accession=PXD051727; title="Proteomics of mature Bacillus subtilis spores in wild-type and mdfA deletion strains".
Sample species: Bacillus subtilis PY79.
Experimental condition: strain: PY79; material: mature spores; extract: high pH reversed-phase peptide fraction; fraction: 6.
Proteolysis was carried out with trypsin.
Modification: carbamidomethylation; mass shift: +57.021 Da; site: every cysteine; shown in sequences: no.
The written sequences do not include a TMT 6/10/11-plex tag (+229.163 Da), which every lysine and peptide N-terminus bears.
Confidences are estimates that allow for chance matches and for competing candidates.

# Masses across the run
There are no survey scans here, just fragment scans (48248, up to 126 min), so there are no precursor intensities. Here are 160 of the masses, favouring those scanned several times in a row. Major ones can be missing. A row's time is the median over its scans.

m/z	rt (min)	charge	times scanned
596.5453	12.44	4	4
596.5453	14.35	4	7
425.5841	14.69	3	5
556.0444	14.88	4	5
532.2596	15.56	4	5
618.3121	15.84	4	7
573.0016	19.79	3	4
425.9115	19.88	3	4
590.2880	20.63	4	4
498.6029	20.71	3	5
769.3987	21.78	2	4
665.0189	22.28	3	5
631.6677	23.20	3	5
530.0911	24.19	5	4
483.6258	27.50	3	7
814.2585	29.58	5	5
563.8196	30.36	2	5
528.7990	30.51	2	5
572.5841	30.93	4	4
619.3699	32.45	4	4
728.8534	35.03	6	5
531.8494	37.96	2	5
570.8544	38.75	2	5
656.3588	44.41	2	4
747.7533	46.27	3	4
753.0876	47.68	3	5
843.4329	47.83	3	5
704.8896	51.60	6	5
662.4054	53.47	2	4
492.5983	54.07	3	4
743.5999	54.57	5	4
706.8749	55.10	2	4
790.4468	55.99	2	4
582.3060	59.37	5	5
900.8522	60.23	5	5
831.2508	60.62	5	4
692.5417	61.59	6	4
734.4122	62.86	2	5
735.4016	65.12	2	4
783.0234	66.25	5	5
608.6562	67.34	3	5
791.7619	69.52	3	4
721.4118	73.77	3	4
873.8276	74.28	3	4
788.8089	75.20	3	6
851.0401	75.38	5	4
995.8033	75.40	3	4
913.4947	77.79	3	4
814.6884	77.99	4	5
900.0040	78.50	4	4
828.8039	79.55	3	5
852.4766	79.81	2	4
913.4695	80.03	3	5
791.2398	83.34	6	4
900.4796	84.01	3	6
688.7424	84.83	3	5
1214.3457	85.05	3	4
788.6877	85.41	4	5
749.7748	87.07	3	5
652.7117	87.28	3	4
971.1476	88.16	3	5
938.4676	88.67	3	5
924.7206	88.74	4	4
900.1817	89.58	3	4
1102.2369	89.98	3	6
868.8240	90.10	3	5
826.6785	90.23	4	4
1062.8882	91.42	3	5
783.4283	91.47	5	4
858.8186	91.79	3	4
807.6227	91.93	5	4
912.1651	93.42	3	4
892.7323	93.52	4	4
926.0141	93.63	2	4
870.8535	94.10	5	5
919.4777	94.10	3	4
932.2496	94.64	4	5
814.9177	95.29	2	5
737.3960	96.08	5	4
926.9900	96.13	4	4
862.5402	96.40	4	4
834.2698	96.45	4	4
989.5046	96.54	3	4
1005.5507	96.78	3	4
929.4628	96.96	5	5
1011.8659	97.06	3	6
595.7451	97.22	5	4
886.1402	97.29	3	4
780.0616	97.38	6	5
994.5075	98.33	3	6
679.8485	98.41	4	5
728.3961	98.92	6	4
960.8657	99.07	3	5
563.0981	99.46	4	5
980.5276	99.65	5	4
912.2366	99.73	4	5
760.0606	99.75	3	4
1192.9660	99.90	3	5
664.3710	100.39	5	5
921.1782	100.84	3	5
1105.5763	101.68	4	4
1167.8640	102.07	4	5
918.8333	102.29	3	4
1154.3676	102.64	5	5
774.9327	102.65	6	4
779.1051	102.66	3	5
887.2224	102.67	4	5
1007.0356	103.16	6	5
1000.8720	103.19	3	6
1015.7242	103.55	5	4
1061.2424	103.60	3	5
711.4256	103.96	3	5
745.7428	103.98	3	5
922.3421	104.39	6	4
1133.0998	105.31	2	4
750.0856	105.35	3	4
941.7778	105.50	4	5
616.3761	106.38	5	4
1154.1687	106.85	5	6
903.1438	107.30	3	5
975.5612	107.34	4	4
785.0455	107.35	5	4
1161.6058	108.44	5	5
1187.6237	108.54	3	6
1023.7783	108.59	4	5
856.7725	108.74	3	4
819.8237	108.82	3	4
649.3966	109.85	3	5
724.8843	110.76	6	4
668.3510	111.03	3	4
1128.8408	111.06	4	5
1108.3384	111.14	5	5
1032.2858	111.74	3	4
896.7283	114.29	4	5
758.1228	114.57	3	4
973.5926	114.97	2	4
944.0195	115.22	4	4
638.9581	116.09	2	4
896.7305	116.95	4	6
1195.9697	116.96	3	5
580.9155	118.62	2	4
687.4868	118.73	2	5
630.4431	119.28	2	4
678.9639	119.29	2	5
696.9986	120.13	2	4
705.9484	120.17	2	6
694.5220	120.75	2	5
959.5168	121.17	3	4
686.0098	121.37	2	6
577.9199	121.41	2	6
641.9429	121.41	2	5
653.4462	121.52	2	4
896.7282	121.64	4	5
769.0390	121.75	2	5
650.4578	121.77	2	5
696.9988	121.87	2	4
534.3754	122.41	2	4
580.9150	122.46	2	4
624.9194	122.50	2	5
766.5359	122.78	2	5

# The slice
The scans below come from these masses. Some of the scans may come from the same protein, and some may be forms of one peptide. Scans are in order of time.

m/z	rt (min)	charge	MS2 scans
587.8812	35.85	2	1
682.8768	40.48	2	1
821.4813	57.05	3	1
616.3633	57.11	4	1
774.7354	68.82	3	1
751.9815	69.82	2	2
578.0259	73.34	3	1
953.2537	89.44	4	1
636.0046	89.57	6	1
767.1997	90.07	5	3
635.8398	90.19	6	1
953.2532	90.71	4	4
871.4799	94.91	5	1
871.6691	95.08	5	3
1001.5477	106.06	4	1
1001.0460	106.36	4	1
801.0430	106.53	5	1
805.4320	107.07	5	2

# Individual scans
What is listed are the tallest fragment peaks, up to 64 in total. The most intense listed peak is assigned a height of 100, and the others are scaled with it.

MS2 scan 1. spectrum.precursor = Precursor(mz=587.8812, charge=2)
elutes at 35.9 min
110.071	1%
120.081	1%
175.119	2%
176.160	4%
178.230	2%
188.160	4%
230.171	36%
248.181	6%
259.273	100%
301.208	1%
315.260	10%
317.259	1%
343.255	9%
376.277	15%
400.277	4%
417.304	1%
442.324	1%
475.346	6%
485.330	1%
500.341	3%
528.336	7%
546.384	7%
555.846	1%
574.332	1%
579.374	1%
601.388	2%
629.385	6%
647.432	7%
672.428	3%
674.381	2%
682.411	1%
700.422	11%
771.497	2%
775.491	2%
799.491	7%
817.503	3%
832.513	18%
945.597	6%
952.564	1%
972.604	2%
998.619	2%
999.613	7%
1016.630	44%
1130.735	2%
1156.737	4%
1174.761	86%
Best match: IGQTAVK (99%)
Source protein: Biotin carboxylase 2 (accC2, O34544)
Labelled peaks:
110.071	1% [?]
120.081	1% [?]
175.119	2% [?]
176.160	4% [?]
178.230	2% [?]
188.160	4% [?]
230.171	36% [cleaved tag]
248.181	6% [?]
259.273	100% [?]
301.208	1% [?]
315.260	10% [a1]
317.259	1% [?]
343.255	9% [b1]
376.277	15% [y1]
400.277	4% [b2]
417.304	1% [?]
442.324	1% [?]
475.346	6% [y2]
485.330	1% [?]
500.341	3% [a3]
528.336	7% [b3]
546.384	7% [y3]
555.846	1% [?]
574.332	1% [?]
579.374	1% [precursor-NH3++]
601.388	2% [a4]
629.385	6% [b4]
647.432	7% [y4]
672.428	3% [a5]
674.381	2% [?]
682.411	1% [b5-H2O]
700.422	11% [b5]
771.497	2% [a6]
775.491	2% [y5]
799.491	7% [b6]
817.503	3% [?]
832.513	18% [y6]
945.597	6% [?]
952.564	1% [?]
972.604	2% [?]
998.619	2% [?]
999.613	7% [?]
1016.630	44% [?]
1130.735	2% [?]
1156.737	4% [?]
1174.761	86% [precursor]

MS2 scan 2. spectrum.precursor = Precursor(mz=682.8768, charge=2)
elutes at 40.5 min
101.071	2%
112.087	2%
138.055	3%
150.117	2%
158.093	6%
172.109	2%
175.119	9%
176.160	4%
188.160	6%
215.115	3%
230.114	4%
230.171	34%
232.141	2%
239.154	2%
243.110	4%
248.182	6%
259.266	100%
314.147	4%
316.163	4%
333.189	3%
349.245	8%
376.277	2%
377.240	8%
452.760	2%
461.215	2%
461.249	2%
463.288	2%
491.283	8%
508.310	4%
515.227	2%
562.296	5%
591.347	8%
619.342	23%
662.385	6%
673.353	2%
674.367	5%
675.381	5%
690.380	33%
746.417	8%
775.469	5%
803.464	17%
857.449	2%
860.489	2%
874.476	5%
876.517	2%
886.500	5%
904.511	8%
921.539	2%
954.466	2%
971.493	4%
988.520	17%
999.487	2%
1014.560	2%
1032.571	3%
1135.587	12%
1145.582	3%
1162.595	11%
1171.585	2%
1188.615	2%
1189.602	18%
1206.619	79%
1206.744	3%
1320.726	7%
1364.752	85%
Best match: FNQALTQTGR (99%)
Source protein: DNA polymerase I (polA, O34996)
Labelled peaks:
101.071	2% [Imm-Q]
112.087	2% [Imm-R-NH3]
138.055	3% [?]
150.117	2% [?]
158.093	6% [y1-NH3]
172.109	2% [?]
175.119	9% [y1]
176.160	4% [?]
188.160	6% [?]
215.115	3% [y2-NH3]
230.114	4% [?]
230.171	34% [cleaved tag]
232.141	2% [y2]
239.154	2% [?]
243.110	4% [?]
248.182	6% [?]
259.266	100% [?]
314.147	4% [int. NQA]
316.163	4% [y3-NH3]
333.189	3% [y3]
349.245	8% [a1]
376.277	2% [?]
377.240	8% [b1]
452.760	2% [?]
461.215	2% [?]
461.249	2% [y4]
463.288	2% [a2]
491.283	8% [b2]
508.310	4% [?]
515.227	2% [?]
562.296	5% [y5]
591.347	8% [a3]
619.342	23% [b3]
662.385	6% [a4]
673.353	2% [b4-NH3]
674.367	5% [precursor-NH3++]
675.381	5% [y6]
690.380	33% [b4]
746.417	8% [y7]
775.469	5% [a5]
803.464	17% [b5]
857.449	2% [y8-NH3]
860.489	2% [?]
874.476	5% [y8]
876.517	2% [a6]
886.500	5% [b6-H2O]
904.511	8% [b6]
921.539	2% [?]
954.466	2% [?]
971.493	4% [y9-NH3]
988.520	17% [y9]
999.487	2% [?]
1014.560	2% [b7-H2O]
1032.571	3% [b7]
1135.587	12% [?]
1145.582	3% [?]
1162.595	11% [?]
1171.585	2% [?]
1188.615	2% [?]
1189.602	18% [?]
1206.619	79% [?]
1206.744	3% [?]
1320.726	7% [?]
1364.752	85% [precursor]

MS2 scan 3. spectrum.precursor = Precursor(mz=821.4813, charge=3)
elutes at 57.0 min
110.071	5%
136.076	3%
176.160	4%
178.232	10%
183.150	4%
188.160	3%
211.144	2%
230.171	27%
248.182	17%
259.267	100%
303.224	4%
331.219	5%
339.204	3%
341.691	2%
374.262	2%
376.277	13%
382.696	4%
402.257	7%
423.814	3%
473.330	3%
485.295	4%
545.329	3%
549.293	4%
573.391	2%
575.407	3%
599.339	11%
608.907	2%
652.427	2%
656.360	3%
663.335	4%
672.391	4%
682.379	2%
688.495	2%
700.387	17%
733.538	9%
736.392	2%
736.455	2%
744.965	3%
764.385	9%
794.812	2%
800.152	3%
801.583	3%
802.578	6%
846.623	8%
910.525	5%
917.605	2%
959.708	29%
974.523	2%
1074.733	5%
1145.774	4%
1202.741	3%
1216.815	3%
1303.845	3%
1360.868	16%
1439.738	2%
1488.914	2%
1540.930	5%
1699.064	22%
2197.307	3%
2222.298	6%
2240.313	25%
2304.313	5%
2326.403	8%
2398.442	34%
Best match: TAM[+15.9949]NTPIQGSAADIIKK (99%)
Source protein: DNA polymerase I (polA, O34996)
Labelled peaks:
110.071	5% [?]
136.076	3% [?]
176.160	4% [?]
178.232	10% [?]
183.150	4% [?]
188.160	3% [?]
211.144	2% [?]
230.171	27% [cleaved tag]
248.182	17% [?]
259.267	100% [?]
303.224	4% [a1]
331.219	5% [b1]
339.204	3% [int. PIQ]
341.691	2% [?]
374.262	2% [a2]
376.277	13% [y1]
382.696	4% [?]
402.257	7% [b2]
423.814	3% [y3++]
473.330	3% [?]
485.295	4% [b3-CH4SO]
545.329	3% [?]
549.293	4% [b3]
573.391	2% [y6++]
575.407	3% [?]
599.339	11% [b4-CH4SO]
608.907	2% [y7++]
652.427	2% [y8++]
656.360	3% [?]
663.335	4% [b4]
672.391	4% [?]
682.379	2% [?]
688.495	2% [?]
700.387	17% [b5-CH4SO]
733.538	9% [y2]
736.392	2% [a5]
736.455	2% [y10-NH3++]
744.965	3% [y10++]
764.385	9% [b5]
794.812	2% [?]
800.152	3% [precursor-CH4SO+++]
801.583	3% [?]
802.578	6% [?]
846.623	8% [y3]
910.525	5% [b7-CH4SO]
917.605	2% [?]
959.708	29% [y4]
974.523	2% [b7]
1074.733	5% [y5]
1145.774	4% [y6]
1202.741	3% [?]
1216.815	3% [y7]
1303.845	3% [y8]
1360.868	16% [y9]
1439.738	2% [b13-CH4SO]
1488.914	2% [y10]
1540.930	5% [?]
1699.064	22% [y12]
2197.307	3% [?]
2222.298	6% [?]
2240.313	25% [?]
2304.313	5% [?]
2326.403	8% [?]
2398.442	34% [?]

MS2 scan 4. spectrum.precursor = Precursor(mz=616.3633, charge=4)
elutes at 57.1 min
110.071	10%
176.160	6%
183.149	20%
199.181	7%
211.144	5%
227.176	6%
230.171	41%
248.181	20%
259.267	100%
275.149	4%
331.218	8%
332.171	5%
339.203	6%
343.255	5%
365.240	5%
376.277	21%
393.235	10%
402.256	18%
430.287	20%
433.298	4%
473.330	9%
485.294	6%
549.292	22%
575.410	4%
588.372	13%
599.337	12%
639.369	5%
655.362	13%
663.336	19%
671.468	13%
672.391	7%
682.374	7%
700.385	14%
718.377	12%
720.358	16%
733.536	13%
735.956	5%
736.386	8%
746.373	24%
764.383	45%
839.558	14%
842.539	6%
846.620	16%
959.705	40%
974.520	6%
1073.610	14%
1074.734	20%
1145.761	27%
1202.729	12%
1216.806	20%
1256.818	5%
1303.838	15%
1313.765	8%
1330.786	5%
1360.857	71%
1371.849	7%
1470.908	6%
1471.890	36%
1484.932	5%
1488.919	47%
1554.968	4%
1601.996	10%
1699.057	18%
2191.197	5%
The same neutral mass as scan 3, in a different charge state and at about the same time. Recurring here: scan 3's y4, y5, y6, y7, y8, y9, y10 and y12.
Best match: TAM[+15.9949]NTPIQGSAADIIKK (99%)
Source protein: DNA polymerase I (polA, O34996)
Labelled peaks:
110.071	10% [?]
176.160	6% [?]
183.149	20% [int. PI-CO]
199.181	7% [int. II-CO]
211.144	5% [int. PI]
227.176	6% [int. II]
230.171	41% [cleaved tag]
248.181	20% [?]
259.267	100% [?]
275.149	4% [?]
331.218	8% [b1]
332.171	5% [?]
339.203	6% [int. PIQ]
343.255	5% [?]
365.240	5% [?]
376.277	21% [y1]
393.235	10% [?]
402.256	18% [b2]
430.287	20% [?]
433.298	4% [?]
473.330	9% [?]
485.294	6% [b3-CH4SO]
549.292	22% [b3]
575.410	4% [?]
588.372	13% [?]
599.337	12% [b4-CH4SO]
639.369	5% [?]
655.362	13% [?]
663.336	19% [b4]
671.468	13% [?]
672.391	7% [?]
682.374	7% [?]
700.385	14% [b5-CH4SO]
718.377	12% [?]
720.358	16% [?]
733.536	13% [y2]
735.956	5% [y10-H2O++]
736.386	8% [a5]
746.373	24% [b5-H2O]
764.383	45% [b5]
839.558	14% [?]
842.539	6% [?]
846.620	16% [y3]
959.705	40% [y4]
974.520	6% [b7]
1073.610	14% [?]
1074.734	20% [y5]
1145.761	27% [y6]
1202.729	12% [?]
1216.806	20% [y7]
1256.818	5% [?]
1303.838	15% [y8]
1313.765	8% [?]
1330.786	5% [?]
1360.857	71% [y9]
1371.849	7% [?]
1470.908	6% [y10-H2O]
1471.890	36% [y10-NH3]
1484.932	5% [?]
1488.919	47% [y10]
1554.968	4% [?]
1601.996	10% [y11]
1699.057	18% [y12]
2191.197	5% [?]

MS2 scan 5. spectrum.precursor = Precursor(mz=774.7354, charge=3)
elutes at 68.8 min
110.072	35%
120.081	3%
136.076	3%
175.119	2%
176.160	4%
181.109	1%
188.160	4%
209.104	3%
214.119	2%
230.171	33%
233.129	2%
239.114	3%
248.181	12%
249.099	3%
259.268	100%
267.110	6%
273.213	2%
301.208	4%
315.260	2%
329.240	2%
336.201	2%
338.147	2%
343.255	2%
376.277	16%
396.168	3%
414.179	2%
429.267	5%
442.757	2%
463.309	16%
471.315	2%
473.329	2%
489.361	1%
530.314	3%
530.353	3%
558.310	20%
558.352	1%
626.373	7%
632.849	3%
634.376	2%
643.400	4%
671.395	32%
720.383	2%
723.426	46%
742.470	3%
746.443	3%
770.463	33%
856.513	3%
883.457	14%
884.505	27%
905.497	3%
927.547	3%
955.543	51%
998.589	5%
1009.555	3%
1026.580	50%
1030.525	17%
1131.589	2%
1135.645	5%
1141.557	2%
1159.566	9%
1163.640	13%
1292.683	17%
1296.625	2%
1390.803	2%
Best match: AQELVNAAHEFCPYSK (99%)
Source protein: Organic hydroperoxide resistance protein OhrB (ohrB, P80242)
Labelled peaks:
110.072	35% [Imm-H]
120.081	3% [Imm-F]
136.076	3% [Imm-Y]
175.119	2% [?]
176.160	4% [?]
181.109	1% [int. AH-CO]
188.160	4% [?]
209.104	3% [int. AH]
214.119	2% [int. VN]
230.171	33% [cleaved tag]
233.129	2% [?]
239.114	3% [int. HE-CO]
248.181	12% [?]
249.099	3% [int. HE-H2O]
259.268	100% [?]
267.110	6% [int. HE]
273.213	2% [a1]
301.208	4% [b1]
315.260	2% [?]
329.240	2% [?]
336.201	2% [?]
338.147	2% [int. AHE]
343.255	2% [?]
376.277	16% [y1]
396.168	3% [int. HEF-H2O]
414.179	2% [int. HEF]
429.267	5% [b2]
442.757	2% [?]
463.309	16% [y2]
471.315	2% [?]
473.329	2% [?]
489.361	1% [?]
530.314	3% [a3]
530.353	3% [?]
558.310	20% [b3]
558.352	1% [?]
626.373	7% [y3]
632.849	3% [?]
634.376	2% [?]
643.400	4% [a4]
671.395	32% [b4]
720.383	2% [b11++]
723.426	46% [y4]
742.470	3% [a5]
746.443	3% [?]
770.463	33% [b5]
856.513	3% [a6]
883.457	14% [y5]
884.505	27% [b6]
905.497	3% [?]
927.547	3% [a7]
955.543	51% [b7]
998.589	5% [a8]
1009.555	3% [b8-NH3]
1026.580	50% [b8]
1030.525	17% [y6]
1131.589	2% [?]
1135.645	5% [a9]
1141.557	2% [y7-H2O]
1159.566	9% [y7]
1163.640	13% [b9]
1292.683	17% [b10]
1296.625	2% [y8]
1390.803	2% [?]

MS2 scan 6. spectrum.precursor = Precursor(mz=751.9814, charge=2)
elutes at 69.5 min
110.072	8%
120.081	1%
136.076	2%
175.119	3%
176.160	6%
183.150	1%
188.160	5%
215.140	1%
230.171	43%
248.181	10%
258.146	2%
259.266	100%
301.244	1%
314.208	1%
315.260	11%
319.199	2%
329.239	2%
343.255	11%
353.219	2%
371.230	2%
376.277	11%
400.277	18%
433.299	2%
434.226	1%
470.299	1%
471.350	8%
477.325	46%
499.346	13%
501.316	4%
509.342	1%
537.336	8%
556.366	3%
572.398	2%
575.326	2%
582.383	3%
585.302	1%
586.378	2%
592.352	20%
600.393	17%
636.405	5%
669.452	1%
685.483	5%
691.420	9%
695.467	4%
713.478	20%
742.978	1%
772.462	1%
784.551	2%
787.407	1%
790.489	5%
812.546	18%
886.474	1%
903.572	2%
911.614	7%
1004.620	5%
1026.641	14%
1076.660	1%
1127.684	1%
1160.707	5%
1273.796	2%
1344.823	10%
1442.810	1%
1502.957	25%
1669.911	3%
Best match: IGVTLVVN[+0.9840]TK (99%)
Source protein: Organic hydroperoxide resistance protein OhrB (ohrB, P80242)
Labelled peaks:
110.072	8% [?]
120.081	1% [?]
136.076	2% [?]
175.119	3% [?]
176.160	6% [?]
183.150	1% [?]
188.160	5% [?]
215.140	1% [int. TL]
230.171	43% [cleaved tag]
248.181	10% [?]
258.146	2% [int. GVT]
259.266	100% [?]
301.244	1% [?]
314.208	1% [int. VTL]
315.260	11% [a1]
319.199	2% [?]
329.239	2% [?]
343.255	11% [b1]
353.219	2% [?]
371.230	2% [int. GVTL]
376.277	11% [y1]
400.277	18% [b2]
433.299	2% [?]
434.226	1% [?]
470.299	1% [?]
471.350	8% [a3]
477.325	46% [y2]
499.346	13% [b3]
501.316	4% [?]
509.342	1% [?]
537.336	8% [?]
556.366	3% [?]
572.398	2% [a4]
575.326	2% [y3-NH3]
582.383	3% [b4-H2O]
585.302	1% [?]
586.378	2% [?]
592.352	20% [y3]
600.393	17% [b4]
636.405	5% [?]
669.452	1% [?]
685.483	5% [a5]
691.420	9% [y4]
695.467	4% [b5-H2O]
713.478	20% [b5]
742.978	1% [precursor-H2O++]
772.462	1% [?]
784.551	2% [a6]
787.407	1% [?]
790.489	5% [y5]
812.546	18% [b6]
886.474	1% [?]
903.572	2% [y6]
911.614	7% [b7]
1004.620	5% [y7]
1026.641	14% [b8]
1076.660	1% [?]
1127.684	1% [b9]
1160.707	5% [y9]
1273.796	2% [?]
1344.823	10% [?]
1442.810	1% [?]
1502.957	25% [precursor]
1669.911	3% [?]

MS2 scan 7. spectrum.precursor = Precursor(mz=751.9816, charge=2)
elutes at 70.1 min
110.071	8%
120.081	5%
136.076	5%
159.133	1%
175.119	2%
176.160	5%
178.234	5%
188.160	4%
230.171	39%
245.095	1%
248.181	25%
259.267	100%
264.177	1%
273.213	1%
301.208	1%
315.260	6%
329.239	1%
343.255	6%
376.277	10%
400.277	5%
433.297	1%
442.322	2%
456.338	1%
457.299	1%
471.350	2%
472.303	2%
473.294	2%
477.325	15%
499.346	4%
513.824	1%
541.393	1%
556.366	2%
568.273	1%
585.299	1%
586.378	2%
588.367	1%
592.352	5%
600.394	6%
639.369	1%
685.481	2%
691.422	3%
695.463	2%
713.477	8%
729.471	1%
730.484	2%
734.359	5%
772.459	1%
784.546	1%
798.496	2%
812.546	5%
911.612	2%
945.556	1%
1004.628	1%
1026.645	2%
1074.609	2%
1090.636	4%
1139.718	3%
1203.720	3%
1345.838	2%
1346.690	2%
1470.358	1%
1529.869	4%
The same precursor as scan 6. Recurring here: that scan's b6, b7, b8, y1, y2, y3, y4 and y7.
Best match: IGVTLVVN[+0.9840]TK (99%)
Source protein: Organic hydroperoxide resistance protein OhrB (ohrB, P80242)
Labelled peaks:
110.071	8% [?]
120.081	5% [?]
136.076	5% [?]
159.133	1% [?]
175.119	2% [?]
176.160	5% [?]
178.234	5% [?]
188.160	4% [?]
230.171	39% [cleaved tag]
245.095	1% [?]
248.181	25% [?]
259.267	100% [?]
264.177	1% [?]
273.213	1% [?]
301.208	1% [?]
315.260	6% [a1]
329.239	1% [?]
343.255	6% [b1]
376.277	10% [y1]
400.277	5% [b2]
433.297	1% [?]
442.322	2% [?]
456.338	1% [?]
457.299	1% [?]
471.350	2% [a3]
472.303	2% [?]
473.294	2% [?]
477.325	15% [y2]
499.346	4% [b3]
513.824	1% [?]
541.393	1% [?]
556.366	2% [?]
568.273	1% [?]
585.299	1% [?]
586.378	2% [?]
588.367	1% [?]
592.352	5% [y3]
600.394	6% [b4]
639.369	1% [?]
685.481	2% [a5]
691.422	3% [y4]
695.463	2% [b5-H2O]
713.477	8% [b5]
729.471	1% [?]
730.484	2% [?]
734.359	5% [?]
772.459	1% [?]
784.546	1% [a6]
798.496	2% [?]
812.546	5% [b6]
911.612	2% [b7]
945.556	1% [?]
1004.628	1% [y7]
1026.645	2% [b8]
1074.609	2% [?]
1090.636	4% [?]
1139.718	3% [?]
1203.720	3% [?]
1345.838	2% [?]
1346.690	2% [?]
1470.358	1% [?]
1529.869	4% [?]

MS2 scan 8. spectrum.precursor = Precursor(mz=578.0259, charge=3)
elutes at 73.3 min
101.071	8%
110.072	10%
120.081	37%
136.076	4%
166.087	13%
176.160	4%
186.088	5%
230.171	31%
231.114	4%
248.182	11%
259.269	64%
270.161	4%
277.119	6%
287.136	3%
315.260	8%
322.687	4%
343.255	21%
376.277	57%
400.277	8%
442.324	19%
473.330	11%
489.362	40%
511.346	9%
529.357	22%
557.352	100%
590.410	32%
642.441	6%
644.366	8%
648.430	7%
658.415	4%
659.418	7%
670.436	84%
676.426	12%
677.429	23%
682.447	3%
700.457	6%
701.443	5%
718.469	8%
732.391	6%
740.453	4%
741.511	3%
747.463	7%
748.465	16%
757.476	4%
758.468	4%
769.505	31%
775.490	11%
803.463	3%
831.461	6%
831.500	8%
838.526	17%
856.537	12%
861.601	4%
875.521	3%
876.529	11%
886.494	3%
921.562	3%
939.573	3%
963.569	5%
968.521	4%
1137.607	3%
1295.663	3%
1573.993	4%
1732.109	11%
Best match: IVDIVSTGQTLK (99%)
Source protein: ATP phosphoribosyltransferase (hisG, O34520)
Labelled peaks:
101.071	8% [Imm-Q]
110.072	10% [?]
120.081	37% [?]
136.076	4% [?]
166.087	13% [?]
176.160	4% [?]
186.088	5% [int. GQ]
230.171	31% [cleaved tag]
231.114	4% [?]
248.182	11% [?]
259.269	64% [?]
270.161	4% [?]
277.119	6% [?]
287.136	3% [int. TGQ]
315.260	8% [a1]
322.687	4% [?]
343.255	21% [b1]
376.277	57% [y1]
400.277	8% [?]
442.324	19% [b2]
473.330	11% [?]
489.362	40% [y2]
511.346	9% [?]
529.357	22% [a3]
557.352	100% [b3]
590.410	32% [y3]
642.441	6% [a4]
644.366	8% [?]
648.430	7% [?]
658.415	4% [?]
659.418	7% [?]
670.436	84% [b4]
676.426	12% [?]
677.429	23% [?]
682.447	3% [?]
700.457	6% [y4-H2O]
701.443	5% [y4-NH3]
718.469	8% [y4]
732.391	6% [?]
740.453	4% [?]
741.511	3% [a5]
747.463	7% [?]
748.465	16% [?]
757.476	4% [y5-H2O]
758.468	4% [y5-NH3]
769.505	31% [b5]
775.490	11% [y5]
803.463	3% [?]
831.461	6% [?]
831.500	8% [?]
838.526	17% [b6-H2O]
856.537	12% [b6]
861.601	4% [?]
875.521	3% [?]
876.529	11% [?]
886.494	3% [?]
921.562	3% [?]
939.573	3% [b7-H2O]
963.569	5% [y7]
968.521	4% [?]
1137.607	3% [?]
1295.663	3% [?]
1573.993	4% [?]
1732.109	11% [?]

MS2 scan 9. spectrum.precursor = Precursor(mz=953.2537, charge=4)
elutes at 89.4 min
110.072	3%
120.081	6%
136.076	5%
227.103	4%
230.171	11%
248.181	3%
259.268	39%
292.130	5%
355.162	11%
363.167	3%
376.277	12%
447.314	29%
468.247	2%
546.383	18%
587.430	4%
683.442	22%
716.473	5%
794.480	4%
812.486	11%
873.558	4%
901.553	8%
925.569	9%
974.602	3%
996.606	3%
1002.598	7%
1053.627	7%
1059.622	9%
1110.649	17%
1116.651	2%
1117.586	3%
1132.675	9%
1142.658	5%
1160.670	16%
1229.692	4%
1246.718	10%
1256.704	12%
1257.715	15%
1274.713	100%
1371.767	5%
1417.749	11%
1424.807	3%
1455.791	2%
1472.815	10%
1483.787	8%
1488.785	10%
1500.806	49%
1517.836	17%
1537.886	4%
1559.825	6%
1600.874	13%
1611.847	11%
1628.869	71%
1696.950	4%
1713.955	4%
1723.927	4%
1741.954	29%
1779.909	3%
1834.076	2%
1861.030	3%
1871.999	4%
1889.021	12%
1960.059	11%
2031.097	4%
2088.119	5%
Best match: KEGQTGTNPEQLFAAGYAACFGGALEHVAK (99%)
Source protein: Organic hydroperoxide resistance protein OhrB (ohrB, P80242)
Labelled peaks:
110.072	3% [Imm-H]
120.081	6% [Imm-F]
136.076	5% [Imm-Y]
227.103	4% [int. PE]
230.171	11% [cleaved tag]
248.181	3% [?]
259.268	39% [?]
292.130	5% [int. AGY]
355.162	11% [int. PEQ]
363.167	3% [int. AAGY]
376.277	12% [y1]
447.314	29% [y2]
468.247	2% [int. PEQL]
546.383	18% [y3]
587.430	4% [b1]
683.442	22% [y4]
716.473	5% [b2]
794.480	4% [y5-H2O]
812.486	11% [y5]
873.558	4% [a4]
901.553	8% [b4]
925.569	9% [y6]
974.602	3% [a5]
996.606	3% [y7]
1002.598	7% [b5]
1053.627	7% [y8]
1059.622	9% [b6]
1110.649	17% [y9]
1116.651	2% [?]
1117.586	3% [b17-NH3++]
1132.675	9% [a7]
1142.658	5% [b7-H2O]
1160.670	16% [b7]
1229.692	4% [?]
1246.718	10% [a8]
1256.704	12% [b8-H2O]
1257.715	15% [y10]
1274.713	100% [b8]
1371.767	5% [b9]
1417.749	11% [y11]
1424.807	3% [?]
1455.791	2% [?]
1472.815	10% [a10]
1483.787	8% [b10-NH3]
1488.785	10% [y12]
1500.806	49% [b10]
1517.836	17% [?]
1537.886	4% [?]
1559.825	6% [y13]
1600.874	13% [a11]
1611.847	11% [b11-NH3]
1628.869	71% [b11]
1696.950	4% [?]
1713.955	4% [a12]
1723.927	4% [b12-H2O]
1741.954	29% [b12]
1779.909	3% [y15]
1834.076	2% [?]
1861.030	3% [a13]
1871.999	4% [b13-NH3]
1889.021	12% [b13]
1960.059	11% [b14]
2031.097	4% [b15]
2088.119	5% [b16]

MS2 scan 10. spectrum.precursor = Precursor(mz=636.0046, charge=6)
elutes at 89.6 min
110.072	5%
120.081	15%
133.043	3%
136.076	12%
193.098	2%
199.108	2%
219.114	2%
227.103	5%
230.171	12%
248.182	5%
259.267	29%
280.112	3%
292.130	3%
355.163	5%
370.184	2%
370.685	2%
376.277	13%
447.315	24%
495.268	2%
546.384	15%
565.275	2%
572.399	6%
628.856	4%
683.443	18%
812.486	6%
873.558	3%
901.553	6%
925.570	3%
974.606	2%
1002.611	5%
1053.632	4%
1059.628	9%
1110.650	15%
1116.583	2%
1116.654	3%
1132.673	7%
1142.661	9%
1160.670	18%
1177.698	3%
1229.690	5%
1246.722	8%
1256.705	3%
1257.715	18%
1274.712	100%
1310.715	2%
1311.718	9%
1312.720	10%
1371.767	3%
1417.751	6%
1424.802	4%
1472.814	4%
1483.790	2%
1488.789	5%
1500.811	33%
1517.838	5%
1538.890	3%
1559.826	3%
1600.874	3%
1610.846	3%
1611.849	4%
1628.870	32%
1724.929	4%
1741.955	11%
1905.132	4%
Best match: KEGQTGTNPEQLFAAGYAACFGGALEHVAK at M+1 (99%)
Source protein: Organic hydroperoxide resistance protein OhrB (ohrB, P80242)
Labelled peaks:
110.072	5% [Imm-H]
120.081	15% [Imm-F]
133.043	3% [Imm-C(cam)]
136.076	12% [Imm-Y]
193.098	2% [?]
199.108	2% [int. PE-CO]
219.114	2% [int. FA]
227.103	5% [int. PE]
230.171	12% [cleaved tag]
248.182	5% [?]
259.267	29% [?]
280.112	3% [?]
292.130	3% [int. AGY]
355.163	5% [int. PEQ]
370.184	2% [?]
370.685	2% [?]
376.277	13% [y1]
447.315	24% [y2]
495.268	2% [?]
546.384	15% [y3]
565.275	2% [?]
572.399	6% [?]
628.856	4% [b8-H2O++]
683.443	18% [y4]
812.486	6% [y5]
873.558	3% [a4]
901.553	6% [b4]
925.570	3% [y6]
974.606	2% [a5]
1002.611	5% [b5]
1053.632	4% [y8]
1059.628	9% [b6]
1110.650	15% [y9]
1116.583	2% [?]
1116.654	3% [?]
1132.673	7% [a7]
1142.661	9% [b7-H2O]
1160.670	18% [b7]
1177.698	3% [?]
1229.690	5% [?]
1246.722	8% [a8]
1256.705	3% [b8-H2O]
1257.715	18% [y10]
1274.712	100% [b8]
1310.715	2% [?]
1311.718	9% [?]
1312.720	10% [?]
1371.767	3% [b9]
1417.751	6% [y11]
1424.802	4% [?]
1472.814	4% [a10]
1483.790	2% [b10-NH3]
1488.789	5% [y12]
1500.811	33% [b10]
1517.838	5% [?]
1538.890	3% [?]
1559.826	3% [y13]
1600.874	3% [a11]
1610.846	3% [b11-H2O]
1611.849	4% [b11-NH3]
1628.870	32% [b11]
1724.929	4% [b12-NH3]
1741.955	11% [b12]
1905.132	4% [?]

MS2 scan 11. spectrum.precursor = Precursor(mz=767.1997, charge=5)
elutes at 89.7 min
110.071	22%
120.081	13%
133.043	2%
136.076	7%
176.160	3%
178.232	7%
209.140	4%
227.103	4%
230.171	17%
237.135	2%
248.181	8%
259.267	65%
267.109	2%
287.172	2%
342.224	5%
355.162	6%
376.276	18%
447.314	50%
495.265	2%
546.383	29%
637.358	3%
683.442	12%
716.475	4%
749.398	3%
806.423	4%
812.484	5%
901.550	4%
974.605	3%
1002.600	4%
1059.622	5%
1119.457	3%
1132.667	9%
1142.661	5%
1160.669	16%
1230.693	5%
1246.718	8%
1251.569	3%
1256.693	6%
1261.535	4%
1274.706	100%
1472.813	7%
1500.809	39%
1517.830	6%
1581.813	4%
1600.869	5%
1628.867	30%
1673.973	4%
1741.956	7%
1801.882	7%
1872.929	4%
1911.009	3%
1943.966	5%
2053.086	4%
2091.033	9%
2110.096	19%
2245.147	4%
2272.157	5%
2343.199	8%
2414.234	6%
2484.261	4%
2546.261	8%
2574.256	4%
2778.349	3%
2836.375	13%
Best match: no peptide assigned

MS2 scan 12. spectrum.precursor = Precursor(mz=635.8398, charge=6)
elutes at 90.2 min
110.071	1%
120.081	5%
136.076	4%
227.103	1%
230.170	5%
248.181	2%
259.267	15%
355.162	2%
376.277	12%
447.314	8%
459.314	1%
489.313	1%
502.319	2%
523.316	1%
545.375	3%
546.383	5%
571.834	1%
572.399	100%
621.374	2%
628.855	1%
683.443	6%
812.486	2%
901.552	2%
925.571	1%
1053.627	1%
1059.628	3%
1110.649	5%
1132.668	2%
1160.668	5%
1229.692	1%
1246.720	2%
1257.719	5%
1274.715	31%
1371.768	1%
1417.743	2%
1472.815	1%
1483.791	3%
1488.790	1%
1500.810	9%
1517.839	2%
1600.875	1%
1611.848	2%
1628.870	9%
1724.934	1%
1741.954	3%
Same neutral mass as scan 9, in a different charge state. Recurring here: that scan's y4, y5, y6, y8, y9, y10, y11 and y12.
Best match: KEGQTGTNPEQLFAAGYAACFGGALEHVAK (99%)
Source protein: Organic hydroperoxide resistance protein OhrB (ohrB, P80242)
Labelled peaks:
110.071	1% [Imm-H]
120.081	5% [Imm-F]
136.076	4% [Imm-Y]
227.103	1% [int. PE]
230.170	5% [cleaved tag]
248.181	2% [?]
259.267	15% [?]
355.162	2% [int. PEQ]
376.277	12% [y1]
447.314	8% [y2]
459.314	1% [?]
489.313	1% [?]
502.319	2% [?]
523.316	1% [?]
545.375	3% [?]
546.383	5% [y3]
571.834	1% [b7-H2O++]
572.399	100% [?]
621.374	2% [?]
628.855	1% [b8-H2O++]
683.443	6% [y4]
812.486	2% [y5]
901.552	2% [b4]
925.571	1% [y6]
1053.627	1% [y8]
1059.628	3% [b6]
1110.649	5% [y9]
1132.668	2% [a7]
1160.668	5% [b7]
1229.692	1% [?]
1246.720	2% [a8]
1257.719	5% [y10]
1274.715	31% [b8]
1371.768	1% [b9]
1417.743	2% [y11]
1472.815	1% [a10]
1483.791	3% [b10-NH3]
1488.790	1% [y12]
1500.810	9% [b10]
1517.839	2% [?]
1600.875	1% [a11]
1611.848	2% [b11-NH3]
1628.870	9% [b11]
1724.934	1% [b12-NH3]
1741.954	3% [b12]

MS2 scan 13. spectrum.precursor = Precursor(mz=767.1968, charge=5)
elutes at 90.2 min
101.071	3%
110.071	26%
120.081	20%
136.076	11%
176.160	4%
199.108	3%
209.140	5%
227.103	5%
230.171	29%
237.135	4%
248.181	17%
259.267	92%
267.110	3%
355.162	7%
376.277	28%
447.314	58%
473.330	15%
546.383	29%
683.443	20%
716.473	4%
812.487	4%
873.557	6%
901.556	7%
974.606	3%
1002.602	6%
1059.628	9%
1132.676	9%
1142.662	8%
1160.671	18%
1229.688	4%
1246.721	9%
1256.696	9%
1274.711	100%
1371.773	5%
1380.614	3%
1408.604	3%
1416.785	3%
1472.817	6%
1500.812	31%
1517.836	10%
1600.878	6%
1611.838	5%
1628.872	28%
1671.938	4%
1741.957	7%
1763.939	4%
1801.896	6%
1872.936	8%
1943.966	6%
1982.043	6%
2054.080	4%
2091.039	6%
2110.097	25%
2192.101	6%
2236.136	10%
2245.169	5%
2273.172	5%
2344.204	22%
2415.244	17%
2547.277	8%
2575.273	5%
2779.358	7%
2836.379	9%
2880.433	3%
Best match: no reliable match

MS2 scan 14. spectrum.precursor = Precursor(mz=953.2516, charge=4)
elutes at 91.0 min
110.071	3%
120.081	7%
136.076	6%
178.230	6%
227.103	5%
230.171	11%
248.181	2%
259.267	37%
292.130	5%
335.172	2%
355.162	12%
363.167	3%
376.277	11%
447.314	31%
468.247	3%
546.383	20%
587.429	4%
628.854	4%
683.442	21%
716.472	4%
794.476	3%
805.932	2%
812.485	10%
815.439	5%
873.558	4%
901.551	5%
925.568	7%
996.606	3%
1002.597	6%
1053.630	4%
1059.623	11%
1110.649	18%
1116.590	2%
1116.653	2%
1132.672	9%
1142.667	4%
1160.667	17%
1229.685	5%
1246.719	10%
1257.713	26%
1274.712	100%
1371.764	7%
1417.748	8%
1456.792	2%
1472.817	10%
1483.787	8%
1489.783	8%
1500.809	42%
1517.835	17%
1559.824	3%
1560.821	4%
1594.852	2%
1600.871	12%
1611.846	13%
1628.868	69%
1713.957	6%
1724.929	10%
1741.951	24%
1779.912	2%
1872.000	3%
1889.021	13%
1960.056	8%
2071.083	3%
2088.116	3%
The same precursor as scan 9, but 2 min later. Recurring here: scan 9's y6, y7, y8, y9, y10, y11, y13 and y15.
Best match: KEGQTGTNPEQLFAAGYAACFGGALEHVAK (99%)
Source protein: Organic hydroperoxide resistance protein OhrB (ohrB, P80242)
Labelled peaks:
110.071	3% [Imm-H]
120.081	7% [Imm-F]
136.076	6% [Imm-Y]
178.230	6% [?]
227.103	5% [int. PE]
230.171	11% [cleaved tag]
248.181	2% [?]
259.267	37% [?]
292.130	5% [int. AGY]
335.172	2% [?]
355.162	12% [int. PEQ]
363.167	3% [int. AAGY]
376.277	11% [y1]
447.314	31% [y2]
468.247	3% [int. PEQL]
546.383	20% [y3]
587.429	4% [b1]
628.854	4% [b8-H2O++]
683.442	21% [y4]
716.472	4% [b2]
794.476	3% [y5-H2O]
805.932	2% [b11-H2O++]
812.485	10% [y5]
815.439	5% [?]
873.558	4% [a4]
901.551	5% [b4]
925.568	7% [y6]
996.606	3% [y7]
1002.597	6% [b5]
1053.630	4% [y8]
1059.623	11% [b6]
1110.649	18% [y9]
1116.590	2% [?]
1116.653	2% [?]
1132.672	9% [a7]
1142.667	4% [b7-H2O]
1160.667	17% [b7]
1229.685	5% [?]
1246.719	10% [a8]
1257.713	26% [y10]
1274.712	100% [b8]
1371.764	7% [b9]
1417.748	8% [y11]
1456.792	2% [?]
1472.817	10% [a10]
1483.787	8% [b10-NH3]
1489.783	8% [?]
1500.809	42% [b10]
1517.835	17% [?]
1559.824	3% [y13]
1560.821	4% [y13 iso1]
1594.852	2% [?]
1600.871	12% [a11]
1611.846	13% [b11-NH3]
1628.868	69% [b11]
1713.957	6% [a12]
1724.929	10% [b12-NH3]
1741.951	24% [b12]
1779.912	2% [y15]
1872.000	3% [b13-NH3]
1889.021	13% [b13]
1960.056	8% [b14]
2071.083	3% [b16-NH3]
2088.116	3% [b16]

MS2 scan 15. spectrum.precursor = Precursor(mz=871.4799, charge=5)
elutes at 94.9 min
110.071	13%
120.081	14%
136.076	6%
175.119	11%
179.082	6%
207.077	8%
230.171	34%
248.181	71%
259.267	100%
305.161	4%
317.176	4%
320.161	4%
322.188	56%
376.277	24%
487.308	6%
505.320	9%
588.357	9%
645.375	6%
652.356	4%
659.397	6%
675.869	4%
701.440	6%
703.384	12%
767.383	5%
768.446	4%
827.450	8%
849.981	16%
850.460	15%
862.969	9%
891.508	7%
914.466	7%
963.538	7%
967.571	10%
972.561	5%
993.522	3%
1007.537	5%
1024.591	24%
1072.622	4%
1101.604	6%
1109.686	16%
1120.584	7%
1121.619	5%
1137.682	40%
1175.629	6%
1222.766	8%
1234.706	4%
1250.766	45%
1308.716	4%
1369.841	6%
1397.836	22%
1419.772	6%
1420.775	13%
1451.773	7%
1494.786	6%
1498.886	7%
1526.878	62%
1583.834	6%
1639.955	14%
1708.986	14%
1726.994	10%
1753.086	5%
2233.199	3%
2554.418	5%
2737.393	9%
Best match: KNEHGLLFEISPQDKEPWTSTSLLFDM[+15.9949]EK at M+1 (75%) / KNEHGLLFEISPQ[+0.9840]DKEPWTSTSLLFDM[+15.9949]EK (10%)
A deamidated peptide is hard to tell from a heavier isotope of the unmodified one.
Source protein: Uncharacterized protein YaaC (yaaC, P37526)
Labelled peaks for the first candidate:
110.071	13% [Imm-H]
120.081	14% [Imm-F]
136.076	6% [?]
175.119	11% [?]
179.082	6% [?]
207.077	8% [?]
230.171	34% [cleaved tag]
248.181	71% [?]
259.267	100% [?]
305.161	4% [?]
317.176	4% [?]
320.161	4% [?]
322.188	56% [?]
376.277	24% [y1]
487.308	6% [y2-H2O]
505.320	9% [y2]
588.357	9% [y3-CH4SO]
645.375	6% [?]
652.356	4% [y3]
659.397	6% [?]
675.869	4% [?]
701.440	6% [?]
703.384	12% [y4-CH4SO]
767.383	5% [y4]
768.446	4% [?]
827.450	8% [int. PQDKE]
849.981	16% [?]
850.460	15% [y5-CH4SO]
862.969	9% [?]
891.508	7% [?]
914.466	7% [?]
963.538	7% [y6-CH4SO]
967.571	10% [b4]
972.561	5% [?]
993.522	3% [?]
1007.537	5% [?]
1024.591	24% [b5]
1072.622	4% [?]
1101.604	6% [?]
1109.686	16% [a6]
1120.584	7% [?]
1121.619	5% [?]
1137.682	40% [b6]
1175.629	6% [?]
1222.766	8% [a7]
1234.706	4% [?]
1250.766	45% [b7]
1308.716	4% [?]
1369.841	6% [a8]
1397.836	22% [b8]
1419.772	6% [?]
1420.775	13% [?]
1451.773	7% [?]
1494.786	6% [?]
1498.886	7% [a9]
1526.878	62% [b9]
1583.834	6% [?]
1639.955	14% [b10]
1708.986	14% [b11-H2O]
1726.994	10% [b11]
1753.086	5% [?]
2233.199	3% [?]
2554.418	5% [?]
2737.393	9% [?]

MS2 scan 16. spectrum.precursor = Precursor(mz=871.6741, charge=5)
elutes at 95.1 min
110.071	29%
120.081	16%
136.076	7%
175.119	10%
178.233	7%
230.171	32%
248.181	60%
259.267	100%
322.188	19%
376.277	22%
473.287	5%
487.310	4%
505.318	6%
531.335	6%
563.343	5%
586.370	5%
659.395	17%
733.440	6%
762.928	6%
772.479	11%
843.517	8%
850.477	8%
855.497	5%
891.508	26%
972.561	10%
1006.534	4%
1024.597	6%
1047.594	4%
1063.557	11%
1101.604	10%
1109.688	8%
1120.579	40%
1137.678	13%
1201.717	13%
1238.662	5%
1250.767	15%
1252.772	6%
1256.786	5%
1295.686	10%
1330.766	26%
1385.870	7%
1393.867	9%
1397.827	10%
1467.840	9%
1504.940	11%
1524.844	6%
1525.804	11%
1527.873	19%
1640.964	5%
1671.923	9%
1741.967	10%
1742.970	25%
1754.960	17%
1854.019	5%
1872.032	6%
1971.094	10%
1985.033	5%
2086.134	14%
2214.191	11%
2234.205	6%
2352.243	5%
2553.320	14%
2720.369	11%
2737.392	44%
Best match: KNEHGLLFEISPQDKEPWTSTSLLFDM[+15.9949]EK at M+2 (55%)
Source protein: Uncharacterized protein YaaC (yaaC, P37526), if the peptide is right
Labelled peaks:
110.071	29% [Imm-H]
120.081	16% [Imm-F]
136.076	7% [?]
175.119	10% [?]
178.233	7% [?]
230.171	32% [cleaved tag]
248.181	60% [?]
259.267	100% [?]
322.188	19% [?]
376.277	22% [y1]
473.287	5% [?]
487.310	4% [y2-H2O]
505.318	6% [y2]
531.335	6% [?]
563.343	5% [?]
586.370	5% [?]
659.395	17% [?]
733.440	6% [?]
762.928	6% [?]
772.479	11% [?]
843.517	8% [?]
850.477	8% [?]
855.497	5% [?]
891.508	26% [?]
972.561	10% [?]
1006.534	4% [?]
1024.597	6% [b5]
1047.594	4% [?]
1063.557	11% [?]
1101.604	10% [?]
1109.688	8% [a6]
1120.579	40% [?]
1137.678	13% [b6]
1201.717	13% [?]
1238.662	5% [?]
1250.767	15% [b7]
1252.772	6% [?]
1256.786	5% [?]
1295.686	10% [?]
1330.766	26% [?]
1385.870	7% [?]
1393.867	9% [?]
1397.827	10% [b8]
1467.840	9% [?]
1504.940	11% [?]
1524.844	6% [?]
1525.804	11% [?]
1527.873	19% [?]
1640.964	5% [?]
1671.923	9% [?]
1741.967	10% [?]
1742.970	25% [?]
1754.960	17% [?]
1854.019	5% [?]
1872.032	6% [?]
1971.094	10% [?]
1985.033	5% [?]
2086.134	14% [?]
2214.191	11% [?]
2234.205	6% [?]
2352.243	5% [?]
2553.320	14% [?]
2720.369	11% [?]
2737.392	44% [?]

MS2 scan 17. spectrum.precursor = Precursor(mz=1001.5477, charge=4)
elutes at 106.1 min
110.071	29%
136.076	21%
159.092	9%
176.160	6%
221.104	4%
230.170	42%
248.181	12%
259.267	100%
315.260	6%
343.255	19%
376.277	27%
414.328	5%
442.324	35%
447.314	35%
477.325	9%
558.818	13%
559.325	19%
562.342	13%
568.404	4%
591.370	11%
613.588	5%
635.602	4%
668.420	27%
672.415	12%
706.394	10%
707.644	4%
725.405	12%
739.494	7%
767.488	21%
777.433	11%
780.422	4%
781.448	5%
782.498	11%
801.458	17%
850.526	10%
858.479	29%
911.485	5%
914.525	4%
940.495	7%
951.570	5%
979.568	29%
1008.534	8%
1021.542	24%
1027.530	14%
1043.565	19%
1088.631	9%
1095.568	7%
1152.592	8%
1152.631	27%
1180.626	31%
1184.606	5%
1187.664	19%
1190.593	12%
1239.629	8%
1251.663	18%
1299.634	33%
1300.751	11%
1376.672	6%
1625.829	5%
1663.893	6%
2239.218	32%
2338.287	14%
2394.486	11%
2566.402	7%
Best match: LVPEVM[+15.9949]EHALALDVPLKVDFASGPSWYDAK at M+2 (99%)
Source protein: DNA polymerase I (polA, O34996)
Labelled peaks:
110.071	29% [Imm-H]
136.076	21% [Imm-Y]
159.092	9% [Imm-W]
176.160	6% [?]
221.104	4% [?]
230.170	42% [cleaved tag]
248.181	12% [?]
259.267	100% [?]
315.260	6% [a1]
343.255	19% [b1]
376.277	27% [y1]
414.328	5% [a2]
442.324	35% [b2]
447.314	35% [y2]
477.325	9% [?]
558.818	13% [?]
559.325	19% [?]
562.342	13% [y3]
568.404	4% [int. PLK]
591.370	11% [?]
613.588	5% [?]
635.602	4% [?]
668.420	27% [b4]
672.415	12% [?]
706.394	10% [?]
707.644	4% [?]
725.405	12% [y4]
739.494	7% [a5]
767.488	21% [b5]
777.433	11% [?]
780.422	4% [?]
781.448	5% [?]
782.498	11% [int. PLKVD]
801.458	17% [?]
850.526	10% [b6-CH4SO]
858.479	29% [?]
911.485	5% [y5]
914.525	4% [b6]
940.495	7% [?]
951.570	5% [?]
979.568	29% [b7-CH4SO]
1008.534	8% [?]
1021.542	24% [?]
1027.530	14% [?]
1043.565	19% [b7]
1088.631	9% [?]
1095.568	7% [y7]
1152.592	8% [y8]
1152.631	27% [a8]
1180.626	31% [b8]
1184.606	5% [?]
1187.664	19% [b9-CH4SO]
1190.593	12% [?]
1239.629	8% [y9]
1251.663	18% [b9]
1299.634	33% [?]
1300.751	11% [b10-CH4SO]
1376.672	6% [?]
1625.829	5% [?]
1663.893	6% [b13]
2239.218	32% [y16]
2338.287	14% [y17]
2394.486	11% [?]
2566.402	7% [y19]

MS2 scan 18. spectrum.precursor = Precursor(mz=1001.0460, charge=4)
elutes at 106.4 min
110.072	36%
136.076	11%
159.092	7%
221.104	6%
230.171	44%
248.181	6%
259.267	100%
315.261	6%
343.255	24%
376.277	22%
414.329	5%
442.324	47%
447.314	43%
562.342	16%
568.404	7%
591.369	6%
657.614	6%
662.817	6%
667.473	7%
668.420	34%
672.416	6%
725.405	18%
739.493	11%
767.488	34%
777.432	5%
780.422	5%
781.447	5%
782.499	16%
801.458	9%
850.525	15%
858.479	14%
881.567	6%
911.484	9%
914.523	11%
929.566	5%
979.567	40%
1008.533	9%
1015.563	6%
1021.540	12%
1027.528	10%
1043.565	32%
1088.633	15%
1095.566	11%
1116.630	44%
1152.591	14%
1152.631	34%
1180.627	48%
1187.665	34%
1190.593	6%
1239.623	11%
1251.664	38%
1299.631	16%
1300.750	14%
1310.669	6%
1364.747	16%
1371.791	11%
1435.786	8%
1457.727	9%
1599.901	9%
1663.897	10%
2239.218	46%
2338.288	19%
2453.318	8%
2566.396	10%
Best match: LVPEVM[+15.9949]EHALALDVPLKVDFASGPSWYDAK (99%)
Source protein: DNA polymerase I (polA, O34996)
Labelled peaks:
110.072	36% [Imm-H]
136.076	11% [Imm-Y]
159.092	7% [Imm-W]
221.104	6% [?]
230.171	44% [cleaved tag]
248.181	6% [?]
259.267	100% [?]
315.261	6% [a1]
343.255	24% [b1]
376.277	22% [y1]
414.329	5% [a2]
442.324	47% [b2]
447.314	43% [y2]
562.342	16% [y3]
568.404	7% [int. PLK]
591.369	6% [?]
657.614	6% [?]
662.817	6% [?]
667.473	7% [int. VPLK]
668.420	34% [b4]
672.416	6% [?]
725.405	18% [y4]
739.493	11% [a5]
767.488	34% [b5]
777.432	5% [?]
780.422	5% [?]
781.447	5% [?]
782.499	16% [int. PLKVD]
801.458	9% [?]
850.525	15% [b6-CH4SO]
858.479	14% [?]
881.567	6% [?]
911.484	9% [y5]
914.523	11% [b6]
929.566	5% [int. PLKVDF]
979.567	40% [b7-CH4SO]
1008.533	9% [?]
1015.563	6% [?]
1021.540	12% [?]
1027.528	10% [?]
1043.565	32% [b7]
1088.633	15% [?]
1095.566	11% [y7]
1116.630	44% [b8-CH4SO]
1152.591	14% [y8]
1152.631	34% [a8]
1180.627	48% [b8]
1187.665	34% [b9-CH4SO]
1190.593	6% [?]
1239.623	11% [y9]
1251.664	38% [b9]
1299.631	16% [?]
1300.750	14% [b10-CH4SO]
1310.669	6% [y10]
1364.747	16% [b10]
1371.791	11% [b11-CH4SO]
1435.786	8% [b11]
1457.727	9% [y11]
1599.901	9% [b13-CH4SO]
1663.897	10% [b13]
2239.218	46% [y16]
2338.288	19% [y17]
2453.318	8% [y18]
2566.396	10% [y19]

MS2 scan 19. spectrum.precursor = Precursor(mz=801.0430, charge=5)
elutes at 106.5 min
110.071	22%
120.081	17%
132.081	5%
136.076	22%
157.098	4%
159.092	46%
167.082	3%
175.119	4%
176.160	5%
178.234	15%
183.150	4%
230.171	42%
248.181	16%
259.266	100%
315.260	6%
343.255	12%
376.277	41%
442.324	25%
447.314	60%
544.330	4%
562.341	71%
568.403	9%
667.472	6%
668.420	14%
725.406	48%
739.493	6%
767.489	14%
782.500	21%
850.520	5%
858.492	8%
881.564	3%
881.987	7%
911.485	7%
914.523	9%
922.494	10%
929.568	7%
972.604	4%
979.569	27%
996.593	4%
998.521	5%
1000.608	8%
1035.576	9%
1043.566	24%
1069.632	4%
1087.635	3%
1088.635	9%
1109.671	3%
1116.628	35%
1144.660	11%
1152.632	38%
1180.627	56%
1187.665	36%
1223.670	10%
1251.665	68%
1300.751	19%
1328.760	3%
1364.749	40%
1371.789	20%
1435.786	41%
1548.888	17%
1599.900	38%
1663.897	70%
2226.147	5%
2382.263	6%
The same neutral mass as scan 18, in a different charge state and at about the same time. Recurring here: that scan's b10, b11, b13, y1, y2, y3, y4 and y5.
Best match: LVPEVM[+15.9949]EHALALDVPLKVDFASGPSWYDAK (99%)
Source protein: DNA polymerase I (polA, O34996)
Labelled peaks:
110.071	22% [Imm-H]
120.081	17% [Imm-F]
132.081	5% [?]
136.076	22% [Imm-Y]
157.098	4% [?]
159.092	46% [Imm-W]
167.082	3% [?]
175.119	4% [?]
176.160	5% [?]
178.234	15% [?]
183.150	4% [?]
230.171	42% [cleaved tag]
248.181	16% [?]
259.266	100% [?]
315.260	6% [a1]
343.255	12% [b1]
376.277	41% [y1]
442.324	25% [b2]
447.314	60% [y2]
544.330	4% [y3-H2O]
562.341	71% [y3]
568.403	9% [int. PLK]
667.472	6% [int. VPLK]
668.420	14% [b4]
725.406	48% [y4]
739.493	6% [a5]
767.489	14% [b5]
782.500	21% [int. PLKVD]
850.520	5% [b6-CH4SO]
858.492	8% [?]
881.564	3% [?]
881.987	7% [b14++]
911.485	7% [y5]
914.523	9% [b6]
922.494	10% [?]
929.568	7% [int. PLKVDF]
972.604	4% [?]
979.569	27% [b7-CH4SO]
996.593	4% [?]
998.521	5% [y6]
1000.608	8% [?]
1035.576	9% [?]
1043.566	24% [b7]
1069.632	4% [?]
1087.635	3% [?]
1088.635	9% [?]
1109.671	3% [?]
1116.628	35% [b8-CH4SO]
1144.660	11% [?]
1152.632	38% [a8]
1180.627	56% [b8]
1187.665	36% [b9-CH4SO]
1223.670	10% [a9]
1251.665	68% [b9]
1300.751	19% [b10-CH4SO]
1328.760	3% [?]
1364.749	40% [b10]
1371.789	20% [b11-CH4SO]
1435.786	41% [b11]
1548.888	17% [?]
1599.900	38% [b13-CH4SO]
1663.897	70% [b13]
2226.147	5% [?]
2382.263	6% [?]

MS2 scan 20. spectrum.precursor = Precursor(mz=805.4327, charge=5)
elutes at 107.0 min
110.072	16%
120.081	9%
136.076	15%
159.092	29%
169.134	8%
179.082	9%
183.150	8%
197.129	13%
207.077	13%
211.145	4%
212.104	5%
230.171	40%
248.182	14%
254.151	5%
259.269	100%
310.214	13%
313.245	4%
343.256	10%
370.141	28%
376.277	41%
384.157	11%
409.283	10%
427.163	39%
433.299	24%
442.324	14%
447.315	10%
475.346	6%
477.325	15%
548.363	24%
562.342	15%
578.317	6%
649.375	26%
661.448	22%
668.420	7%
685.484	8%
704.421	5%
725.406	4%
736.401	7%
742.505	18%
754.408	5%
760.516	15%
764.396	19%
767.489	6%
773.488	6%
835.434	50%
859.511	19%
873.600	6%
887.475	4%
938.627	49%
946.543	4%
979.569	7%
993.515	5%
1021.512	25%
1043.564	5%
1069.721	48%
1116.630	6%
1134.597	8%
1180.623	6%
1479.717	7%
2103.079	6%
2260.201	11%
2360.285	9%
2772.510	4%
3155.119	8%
Best match: LVPEVM[+15.9949]EHALALDVPLKVDFASGPSWYDAK with a sodium ion in place of a proton (+21.982 Da); the site is not settled (40%)
Source protein: DNA polymerase I (polA, O34996), if the peptide is right
Labelled peaks:
110.072	16% [Imm-H]
120.081	9% [Imm-F]
136.076	15% [Imm-Y]
159.092	29% [Imm-W]
169.134	8% [?]
179.082	9% [?]
183.150	8% [?]
197.129	13% [?]
207.077	13% [?]
211.145	4% [?]
212.104	5% [?]
230.171	40% [cleaved tag]
248.182	14% [?]
254.151	5% [?]
259.269	100% [?]
310.214	13% [int. VPL]
313.245	4% [?]
343.256	10% [b1]
370.141	28% [?]
376.277	41% [y1]
384.157	11% [int. VD[+21.9819]F]
409.283	10% [?]
427.163	39% [?]
433.299	24% [?]
442.324	14% [b2]
447.315	10% [y2]
475.346	6% [?]
477.325	15% [?]
548.363	24% [?]
562.342	15% [y3]
578.317	6% [?]
649.375	26% [?]
661.448	22% [?]
668.420	7% [b4]
685.484	8% [?]
704.421	5% [?]
725.406	4% [y4]
736.401	7% [?]
742.505	18% [?]
754.408	5% [y16+++]
760.516	15% [?]
764.396	19% [?]
767.489	6% [b5]
773.488	6% [?]
835.434	50% [?]
859.511	19% [?]
873.600	6% [?]
887.475	4% [?]
938.627	49% [?]
946.543	4% [?]
979.569	7% [b7-CH4SO]
993.515	5% [?]
1021.512	25% [?]
1043.564	5% [b7]
1069.721	48% [?]
1116.630	6% [b8-CH4SO]
1134.597	8% [?]
1180.623	6% [b8]
1479.717	7% [?]
2103.079	6% [?]
2260.201	11% [?]
2360.285	9% [y17]
2772.510	4% [y21]
3155.119	8% [?]

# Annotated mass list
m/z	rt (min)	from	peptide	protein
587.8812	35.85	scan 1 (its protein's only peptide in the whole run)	IGQTAVK	accC2 (rests on one peptide)
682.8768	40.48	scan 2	FNQALTQTGR	polA
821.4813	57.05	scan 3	TAM[+15.9949]NTPIQGSAADIIKK	polA
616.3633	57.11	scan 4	TAM[+15.9949]NTPIQGSAADIIKK	polA
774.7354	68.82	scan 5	AQELVNAAHEFCPYSK	ohrB
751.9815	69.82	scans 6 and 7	IGVTLVVN[+0.9840]TK	ohrB
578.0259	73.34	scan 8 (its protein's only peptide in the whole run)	IVDIVSTGQTLK	hisG (rests on one peptide)
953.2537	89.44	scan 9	KEGQTGTNPEQLFAAGYAACFGGALEHVAK	ohrB
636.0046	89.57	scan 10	KEGQTGTNPEQLFAAGYAACFGGALEHVAK at M+1	ohrB
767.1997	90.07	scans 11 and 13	unlabelled	-
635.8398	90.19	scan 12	KEGQTGTNPEQLFAAGYAACFGGALEHVAK	ohrB
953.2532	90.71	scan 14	KEGQTGTNPEQLFAAGYAACFGGALEHVAK	ohrB
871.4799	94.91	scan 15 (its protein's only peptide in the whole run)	KNEHGLLFEISPQDKEPWTSTSLLFDM[+15.9949]EK at M+1 (uncertain)	yaaC (rests on one peptide)
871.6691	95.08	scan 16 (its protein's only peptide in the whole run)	KNEHGLLFEISPQDKEPWTSTSLLFDM[+15.9949]EK at M+2 (uncertain)	yaaC, if the peptide is right (rests on one peptide)
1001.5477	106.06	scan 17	LVPEVM[+15.9949]EHALALDVPLKVDFASGPSWYDAK at M+2	polA
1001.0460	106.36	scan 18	LVPEVM[+15.9949]EHALALDVPLKVDFASGPSWYDAK	polA
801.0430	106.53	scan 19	LVPEVM[+15.9949]EHALALDVPLKVDFASGPSWYDAK	polA
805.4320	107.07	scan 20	LVPEVM[+15.9949]EHALALDVPLKVDFASGPSWYDAK with a sodium ion in place of a proton (+21.982 Da); the site is not settled (only a guess)	polA, if the peptide is right

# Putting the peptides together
- Scans 2, 3, 4, 17, 18 and 19: 3 peptides of DNA polymerase I (polA, O34996). These scans cover residues 610-619, 794-810 and 851-880 of its 880 residues. Scan 20 may belong here too.
- Scans 5, 6, 7, 9, 10, 12 and 14: 3 peptides of Organic hydroperoxide resistance protein OhrB (ohrB, P80242). These scans cover residues 36-65, 92-101 and 108-123 of its 136 residues.